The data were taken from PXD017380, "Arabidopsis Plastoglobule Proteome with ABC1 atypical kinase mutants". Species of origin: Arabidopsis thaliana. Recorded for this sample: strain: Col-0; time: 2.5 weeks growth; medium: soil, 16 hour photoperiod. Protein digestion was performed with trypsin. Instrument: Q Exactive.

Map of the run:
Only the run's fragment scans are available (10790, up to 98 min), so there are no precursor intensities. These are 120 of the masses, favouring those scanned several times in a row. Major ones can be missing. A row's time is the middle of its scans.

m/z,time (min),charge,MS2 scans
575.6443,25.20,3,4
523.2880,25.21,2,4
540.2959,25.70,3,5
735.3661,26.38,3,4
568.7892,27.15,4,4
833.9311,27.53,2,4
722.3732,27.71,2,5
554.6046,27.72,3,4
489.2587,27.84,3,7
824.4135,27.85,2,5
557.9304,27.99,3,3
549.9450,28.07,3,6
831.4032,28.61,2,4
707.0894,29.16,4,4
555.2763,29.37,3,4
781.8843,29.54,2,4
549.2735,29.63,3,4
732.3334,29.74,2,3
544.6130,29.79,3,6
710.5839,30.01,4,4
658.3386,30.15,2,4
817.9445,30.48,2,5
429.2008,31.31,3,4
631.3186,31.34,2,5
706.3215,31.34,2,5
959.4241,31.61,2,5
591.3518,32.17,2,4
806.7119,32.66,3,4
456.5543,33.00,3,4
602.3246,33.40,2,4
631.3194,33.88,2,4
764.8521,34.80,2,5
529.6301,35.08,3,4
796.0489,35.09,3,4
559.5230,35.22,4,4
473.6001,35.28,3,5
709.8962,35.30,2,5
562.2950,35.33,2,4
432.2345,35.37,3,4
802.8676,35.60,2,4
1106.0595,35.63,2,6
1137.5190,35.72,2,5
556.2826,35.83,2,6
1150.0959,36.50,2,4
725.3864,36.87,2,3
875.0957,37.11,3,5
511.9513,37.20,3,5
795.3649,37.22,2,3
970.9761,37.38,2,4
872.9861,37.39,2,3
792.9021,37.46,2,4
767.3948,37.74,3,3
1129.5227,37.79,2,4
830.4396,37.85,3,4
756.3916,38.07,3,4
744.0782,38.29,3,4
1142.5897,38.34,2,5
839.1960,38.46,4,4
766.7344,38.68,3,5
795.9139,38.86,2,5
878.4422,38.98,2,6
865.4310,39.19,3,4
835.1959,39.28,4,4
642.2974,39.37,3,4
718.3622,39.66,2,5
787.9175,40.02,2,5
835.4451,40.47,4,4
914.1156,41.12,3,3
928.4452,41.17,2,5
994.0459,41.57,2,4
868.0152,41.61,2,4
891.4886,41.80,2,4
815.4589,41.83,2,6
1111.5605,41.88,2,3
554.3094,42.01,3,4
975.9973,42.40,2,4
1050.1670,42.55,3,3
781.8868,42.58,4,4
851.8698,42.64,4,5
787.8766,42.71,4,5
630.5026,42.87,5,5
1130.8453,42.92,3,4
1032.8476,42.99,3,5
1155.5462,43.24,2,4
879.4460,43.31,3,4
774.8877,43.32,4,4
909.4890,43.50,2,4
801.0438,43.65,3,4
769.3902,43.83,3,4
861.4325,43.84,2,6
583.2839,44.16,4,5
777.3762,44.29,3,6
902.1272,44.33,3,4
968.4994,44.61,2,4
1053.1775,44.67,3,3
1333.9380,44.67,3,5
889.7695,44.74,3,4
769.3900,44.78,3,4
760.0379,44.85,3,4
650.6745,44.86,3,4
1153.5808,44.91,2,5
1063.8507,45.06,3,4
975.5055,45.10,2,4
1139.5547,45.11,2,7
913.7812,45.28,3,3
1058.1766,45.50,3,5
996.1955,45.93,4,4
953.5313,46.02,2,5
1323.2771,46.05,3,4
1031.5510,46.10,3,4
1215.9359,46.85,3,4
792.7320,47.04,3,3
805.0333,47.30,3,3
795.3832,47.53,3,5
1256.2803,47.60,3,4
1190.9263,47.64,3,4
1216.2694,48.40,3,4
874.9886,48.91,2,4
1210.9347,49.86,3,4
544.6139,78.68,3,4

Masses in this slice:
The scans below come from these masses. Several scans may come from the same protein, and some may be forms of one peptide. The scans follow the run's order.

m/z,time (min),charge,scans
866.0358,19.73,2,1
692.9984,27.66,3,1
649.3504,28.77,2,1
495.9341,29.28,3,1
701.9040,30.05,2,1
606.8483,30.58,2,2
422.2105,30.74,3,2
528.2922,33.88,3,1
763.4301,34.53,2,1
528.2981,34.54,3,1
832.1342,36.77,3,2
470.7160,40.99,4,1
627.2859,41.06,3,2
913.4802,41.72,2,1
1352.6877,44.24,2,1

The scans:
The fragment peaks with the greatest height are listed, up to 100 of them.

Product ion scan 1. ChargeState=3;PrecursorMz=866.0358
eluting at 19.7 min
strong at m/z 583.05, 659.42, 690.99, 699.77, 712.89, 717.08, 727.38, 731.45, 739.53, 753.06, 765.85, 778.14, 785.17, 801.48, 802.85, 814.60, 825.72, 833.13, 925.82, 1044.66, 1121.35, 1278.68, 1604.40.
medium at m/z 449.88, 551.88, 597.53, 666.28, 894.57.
Assigned peaks: no assignments
First choice: no reliable match

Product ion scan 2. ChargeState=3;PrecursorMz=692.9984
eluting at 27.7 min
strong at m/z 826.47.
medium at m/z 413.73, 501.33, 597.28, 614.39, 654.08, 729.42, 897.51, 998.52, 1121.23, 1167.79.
Assigned peaks: 614.39 -> y6, 729.42 -> y7, 826.47 -> y8, 413.73 -> y8 2+, 897.51 -> y9
First choice: SKDDSGTGM(ox)VDAAPDIGPTVK (confidence 60%)

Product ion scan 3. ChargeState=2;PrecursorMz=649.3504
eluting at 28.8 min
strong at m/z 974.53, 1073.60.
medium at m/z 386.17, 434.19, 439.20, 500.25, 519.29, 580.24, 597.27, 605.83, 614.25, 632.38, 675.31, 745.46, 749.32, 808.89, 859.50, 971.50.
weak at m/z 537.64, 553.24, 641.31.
Assigned peaks: 519.29 -> y5, 632.38 -> y6, 745.46 -> y7, 859.50 -> y8, 974.53 -> y9, 1073.60 -> y10, 605.83 -> y11 2+, 439.20 -> b4, 553.24 -> b5
First choice: SHVDNLISGVTR (confidence 99%)

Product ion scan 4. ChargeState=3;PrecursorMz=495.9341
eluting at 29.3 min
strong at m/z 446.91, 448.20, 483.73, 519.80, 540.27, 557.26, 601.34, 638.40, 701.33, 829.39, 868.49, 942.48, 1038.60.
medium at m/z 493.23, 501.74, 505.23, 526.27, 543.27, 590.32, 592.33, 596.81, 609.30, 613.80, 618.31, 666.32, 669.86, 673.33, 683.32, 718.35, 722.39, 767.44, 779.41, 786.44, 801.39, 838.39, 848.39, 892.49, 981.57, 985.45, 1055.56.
Assigned peaks: 638.40 -> y5, 767.44 -> y6, 868.49 -> y7, 981.57 -> y8, 1038.60 -> y9, 519.80 -> y9 2+, 601.34 -> y10 2+, 669.86 -> y11 2+, 446.91 -> y11 3+, 448.20 -> b3, 505.23 -> b4, 618.31 -> b5, 848.39 -> b7, 985.45 -> b8, 493.23 -> b8 2+, 557.26 -> b9 2+, 613.80 -> b10 2+, 592.33 -> y10-H2O 2+, 701.33 -> b6-H2O
First choice: FHYGLTEHQLLK (confidence 99%)

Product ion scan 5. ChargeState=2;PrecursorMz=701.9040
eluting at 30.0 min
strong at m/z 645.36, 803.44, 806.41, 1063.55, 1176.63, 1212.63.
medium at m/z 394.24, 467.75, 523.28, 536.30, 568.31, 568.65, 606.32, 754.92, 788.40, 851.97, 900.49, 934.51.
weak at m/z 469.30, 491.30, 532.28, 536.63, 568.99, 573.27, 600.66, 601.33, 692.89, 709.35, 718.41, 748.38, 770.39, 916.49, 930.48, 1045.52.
Assigned peaks: 523.28 -> y5, 709.35 -> y6, 806.41 -> y7, 934.51 -> y8, 467.75 -> y8 2+, 1063.55 -> y9, 532.28 -> y9 2+, 1176.63 -> y10, 645.36 -> y11 2+, 469.30 -> b4, 491.30 -> b8 2+, 788.40 -> y7-H2O, 916.49 -> y8-H2O, 1045.52 -> y9-H2O, 573.27 -> int. PWTST
First choice: ILLEKPWTSTSK (confidence 99%)

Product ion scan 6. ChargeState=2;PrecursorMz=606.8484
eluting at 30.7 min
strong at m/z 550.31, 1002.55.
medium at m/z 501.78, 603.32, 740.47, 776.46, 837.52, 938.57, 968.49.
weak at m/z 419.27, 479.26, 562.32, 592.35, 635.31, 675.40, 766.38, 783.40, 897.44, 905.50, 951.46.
Assigned peaks: 562.32 -> y6, 675.40 -> y7, 776.46 -> y8, 905.50 -> y9, 1002.55 -> y10, 501.78 -> y10 2+, 550.31 -> y11 2+
First choice: LPPETLSASGLK (confidence 99%)

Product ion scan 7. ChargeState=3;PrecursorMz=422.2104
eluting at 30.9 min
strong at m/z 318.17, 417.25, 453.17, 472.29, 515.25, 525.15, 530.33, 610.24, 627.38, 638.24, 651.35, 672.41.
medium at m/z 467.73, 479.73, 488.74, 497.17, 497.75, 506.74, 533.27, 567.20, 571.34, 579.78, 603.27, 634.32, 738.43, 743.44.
Assigned peaks: 417.25 -> y4, 530.33 -> y5, 627.38 -> y6, 497.75 -> y9 2+, 533.27 -> y10 2+, 525.15 -> b5, 638.24 -> b6, 488.74 -> y9-H2O 2+, 610.24 -> a6
First choice: AQADDLPLVGNK with an aluminium ion in place of three protons (+23.958 Da); the site is not settled (confidence 90%)

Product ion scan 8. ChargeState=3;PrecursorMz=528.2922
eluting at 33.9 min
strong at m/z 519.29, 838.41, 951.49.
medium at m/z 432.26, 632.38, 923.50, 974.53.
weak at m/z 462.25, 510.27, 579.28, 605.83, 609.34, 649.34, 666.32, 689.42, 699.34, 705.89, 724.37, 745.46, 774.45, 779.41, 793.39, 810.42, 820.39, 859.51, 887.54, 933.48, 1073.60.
Relative to scan 3, this peptide measures about 285.17 Da heavier. Shared peaks include scan 3's y5, y6, y7, y8, y9, y10 and y11 2+. Moved by the same mass: that scan's b4 to 724.37 (b7 here), b5 to 838.41 (b8 here).
Assigned peaks: 432.26 -> y4, 519.29 -> y5, 632.38 -> y6, 745.46 -> y7, 859.51 -> y8, 974.53 -> y9, 1073.60 -> y10, 605.83 -> y11 2+, 649.34 -> y12 2+, 705.89 -> y13 2+, 510.27 -> b5, 609.34 -> b6, 724.37 -> b7, 838.41 -> b8, 951.49 -> b9, 820.39 -> b8-H2O, 933.48 -> b9-H2O, 810.42 -> a8, 923.50 -> a9
First choice: TALSHVDNLISGVTR (confidence 99%)

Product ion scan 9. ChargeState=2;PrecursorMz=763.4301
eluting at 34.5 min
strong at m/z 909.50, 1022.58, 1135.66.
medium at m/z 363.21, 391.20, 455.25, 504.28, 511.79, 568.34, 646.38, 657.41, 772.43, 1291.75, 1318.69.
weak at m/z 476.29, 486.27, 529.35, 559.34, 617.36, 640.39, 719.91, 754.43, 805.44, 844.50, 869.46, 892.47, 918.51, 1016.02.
Assigned peaks: 529.35 -> y5, 657.41 -> y6, 772.43 -> y7, 909.50 -> y8, 455.25 -> y8 2+, 1022.58 -> y9, 511.79 -> y9 2+, 1135.66 -> y10, 568.34 -> y10 2+, 1291.75 -> y12, 646.38 -> y12 2+, 719.91 -> y13 2+, 391.20 -> b4, 504.28 -> b5, 617.36 -> b6, 754.43 -> b7, 869.46 -> b8, 640.39 -> y6-NH3, 892.47 -> y8-NH3, 486.27 -> b5-H2O, 476.29 -> a5
First choice: SFGVLIHDQGIALR (confidence 99%)

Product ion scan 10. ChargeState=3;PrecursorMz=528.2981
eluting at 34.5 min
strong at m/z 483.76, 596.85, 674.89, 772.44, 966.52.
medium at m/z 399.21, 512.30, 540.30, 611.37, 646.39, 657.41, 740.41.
Compared with scan 9, the neutral mass is about 57.03 Da heavier. Moved by the same mass, divided by the ion's charge: that scan's y8 to 966.52 (y9 here), y8 2+ to 483.76 (y9 2+ here), y9 2+ to 540.30 (y10 2+ here), y10 2+ to 596.85 (y11 2+ here), y12 2+ to 674.89 (y13 2+ here).
Assigned peaks: 966.52 -> y9, 483.76 -> y9 2+, 540.30 -> y10 2+, 596.85 -> y11 2+, 646.39 -> y12 2+, 674.89 -> y13 2+
First choice: SFGVLIHDQGIALRG (confidence 90%)

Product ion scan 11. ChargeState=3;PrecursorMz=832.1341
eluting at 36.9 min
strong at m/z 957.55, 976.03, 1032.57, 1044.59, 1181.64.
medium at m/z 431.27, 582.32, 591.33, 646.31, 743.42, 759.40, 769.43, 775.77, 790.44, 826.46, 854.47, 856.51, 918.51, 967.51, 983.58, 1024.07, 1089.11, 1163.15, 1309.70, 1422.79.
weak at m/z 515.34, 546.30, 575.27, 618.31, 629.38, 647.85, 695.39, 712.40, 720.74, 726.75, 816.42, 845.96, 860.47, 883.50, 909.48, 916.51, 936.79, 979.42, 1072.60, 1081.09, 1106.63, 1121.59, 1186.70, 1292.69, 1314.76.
Assigned peaks: 629.38 -> y6, 743.42 -> y7, 856.51 -> y8, 957.55 -> y9, 1044.59 -> y10, 1181.64 -> y11, 591.33 -> y11 2+, 1309.70 -> y12, 1422.79 -> y13, 854.47 -> y16 2+, 918.51 -> y17 2+, 976.03 -> y18 2+, 1032.57 -> y19 2+, 1089.11 -> y20 2+, 431.27 -> b4, 916.51 -> b8, 1072.60 -> b10, 769.43 -> b14 2+, 582.32 -> y11-H2O 2+, 967.51 -> y18-NH3 2+, 826.46 -> p-NH3 3+
First choice: GLFIIDKEGVIQHSTINNLGIGR (confidence 99%)

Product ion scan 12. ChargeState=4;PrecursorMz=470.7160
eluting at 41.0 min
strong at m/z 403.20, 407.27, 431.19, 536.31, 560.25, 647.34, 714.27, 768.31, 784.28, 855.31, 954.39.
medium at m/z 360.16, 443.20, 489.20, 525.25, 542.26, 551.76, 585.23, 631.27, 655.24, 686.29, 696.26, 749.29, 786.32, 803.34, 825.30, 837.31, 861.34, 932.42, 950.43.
Assigned peaks: 407.27 -> y3, 536.31 -> y4, 431.19 -> b4, 655.24 -> b6, 784.28 -> b7, 855.31 -> b8, 954.39 -> b9, 647.34 -> y5-NH3, 837.31 -> b8-H2O, 360.16 -> int. PDF
First choice: APDFEAEAVFDQEFIK with an aluminium ion in place of three protons (+23.958 Da); the site is not settled (confidence 40%)

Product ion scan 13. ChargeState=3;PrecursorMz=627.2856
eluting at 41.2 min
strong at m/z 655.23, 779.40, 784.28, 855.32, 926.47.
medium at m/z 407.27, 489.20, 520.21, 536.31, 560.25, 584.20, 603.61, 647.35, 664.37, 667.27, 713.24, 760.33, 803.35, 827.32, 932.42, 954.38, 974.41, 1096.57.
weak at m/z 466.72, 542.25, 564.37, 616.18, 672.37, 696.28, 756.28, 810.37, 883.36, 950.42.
Assigned peaks: 407.27 -> y3, 536.31 -> y4, 664.37 -> y5, 779.40 -> y6, 926.47 -> y7, 1096.57 -> y9, 603.61 -> y15 3+, 584.20 -> b5, 655.23 -> b6, 784.28 -> b7, 855.32 -> b8, 954.38 -> b9, 756.28 -> a7, 827.32 -> a8, 520.21 -> int. FDQE, 713.24 -> int. PD(al)FEAE
First choice: APDFEAEAVFDQEFIK plus an aluminium ion in place of three protons (+23.958 Da), site not determined (confidence 90%)

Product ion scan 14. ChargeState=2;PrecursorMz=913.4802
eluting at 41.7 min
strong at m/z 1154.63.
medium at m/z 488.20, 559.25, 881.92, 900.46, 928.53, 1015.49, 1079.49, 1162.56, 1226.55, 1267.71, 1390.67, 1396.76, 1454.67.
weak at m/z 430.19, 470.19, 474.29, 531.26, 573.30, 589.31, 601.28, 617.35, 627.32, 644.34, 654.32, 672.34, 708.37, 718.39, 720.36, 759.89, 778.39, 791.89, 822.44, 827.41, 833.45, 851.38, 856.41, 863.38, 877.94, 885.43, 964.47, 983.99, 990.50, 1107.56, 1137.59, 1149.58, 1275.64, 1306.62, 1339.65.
Assigned peaks: 617.35 -> y5, 718.39 -> y6, 928.53 -> y8, 1154.63 -> y10, 1267.71 -> y11, 1396.76 -> y12, 559.25 -> b5, 672.34 -> b6, 1137.59 -> y10-NH3, 654.32 -> b6-H2O, 531.26 -> a5, 644.34 -> a6
First choice: APNFELPEPLTGNLWK (confidence 90%)

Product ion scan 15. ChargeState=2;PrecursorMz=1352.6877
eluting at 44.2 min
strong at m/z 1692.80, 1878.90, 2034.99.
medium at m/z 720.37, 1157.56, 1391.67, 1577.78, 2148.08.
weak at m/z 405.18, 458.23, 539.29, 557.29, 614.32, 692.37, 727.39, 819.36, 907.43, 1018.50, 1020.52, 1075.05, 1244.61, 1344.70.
Assigned peaks: 907.43 -> y7, 1020.52 -> y8, 1157.56 -> y9, 1244.61 -> y10, 1391.67 -> y11, 1577.78 -> y13, 1692.80 -> y14, 1878.90 -> y16, 2034.99 -> y18, 2148.08 -> y19, 458.23 -> b4, 557.29 -> b5, 727.39 -> b7, 819.36 -> y6-NH3, 539.29 -> b5-H2O
First choice: LNTEVLGVSVDSVFSHLAW(diox)VQTDR (confidence 80%)

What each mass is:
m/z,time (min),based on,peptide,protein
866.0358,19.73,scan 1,unlabelled,-
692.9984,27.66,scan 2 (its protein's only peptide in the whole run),SKDDSGTGM(ox)VDAAPDIGPTVK (uncertain),"F28J7.13, if the peptide is right (rests on one peptide)"
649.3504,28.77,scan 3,SHVDNLISGVTR,RPL9B
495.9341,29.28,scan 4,FHYGLTEHQLLK,rps4
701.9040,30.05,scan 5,ILLEKPWTSTSK,APX6
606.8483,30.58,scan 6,LPPETLSASGLK,APX6
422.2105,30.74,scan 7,"AQADDLPLVGNK plus an aluminium ion in place of three protons (+23.958 Da), site not determined",BAS1 (or a close relative)
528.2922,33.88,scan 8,TALSHVDNLISGVTR,RPL9B
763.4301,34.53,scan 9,SFGVLIHDQGIALR,BAS1
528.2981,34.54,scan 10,SFGVLIHDQGIALRG,BAS1
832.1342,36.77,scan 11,GLFIIDKEGVIQHSTINNLGIGR,BAS1 (or a close relative)
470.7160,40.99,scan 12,"APDFEAEAVFDQEFIK, carrying an aluminium ion in place of three protons (+23.958 Da) at an undetermined site (only a guess)","BAS1 (or a close relative), if the peptide is right"
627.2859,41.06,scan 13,"APDFEAEAVFDQEFIK and an aluminium ion in place of three protons (+23.958 Da), position not fixed by the fragments",BAS1 (or a close relative)
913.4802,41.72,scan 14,APNFELPEPLTGNLWK,Thioredoxin domain-containing protein (A0A178WFY6)
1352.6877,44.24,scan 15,LNTEVLGVSVDSVFSHLAW(diox)VQTDR (uncertain),"BAS1 (or a close relative), if the peptide is right"

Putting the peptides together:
- Scans 3 and 8: 2 peptides of Large ribosomal subunit protein uL6z/uL6y (RPL9B, P49209). These scans cover residues 75-89 of its 194 residues.
- Scans 5 and 6: 2 peptides of Putative L-ascorbate peroxidase 6 (APX6, Q8GY91). These scans cover residues 213-224 and 264-275 of its 329 residues.
- Scans 7, 9, 10, 11 and 13: 5 peptides of 2-Cys peroxiredoxin BAS1, chloroplastic (BAS1, Q96291). These scans cover residues 67-94 and 182-218 of its 266 residues. 3 of the peptides could also come from a close relative. Scans 12 and 15 may belong here too.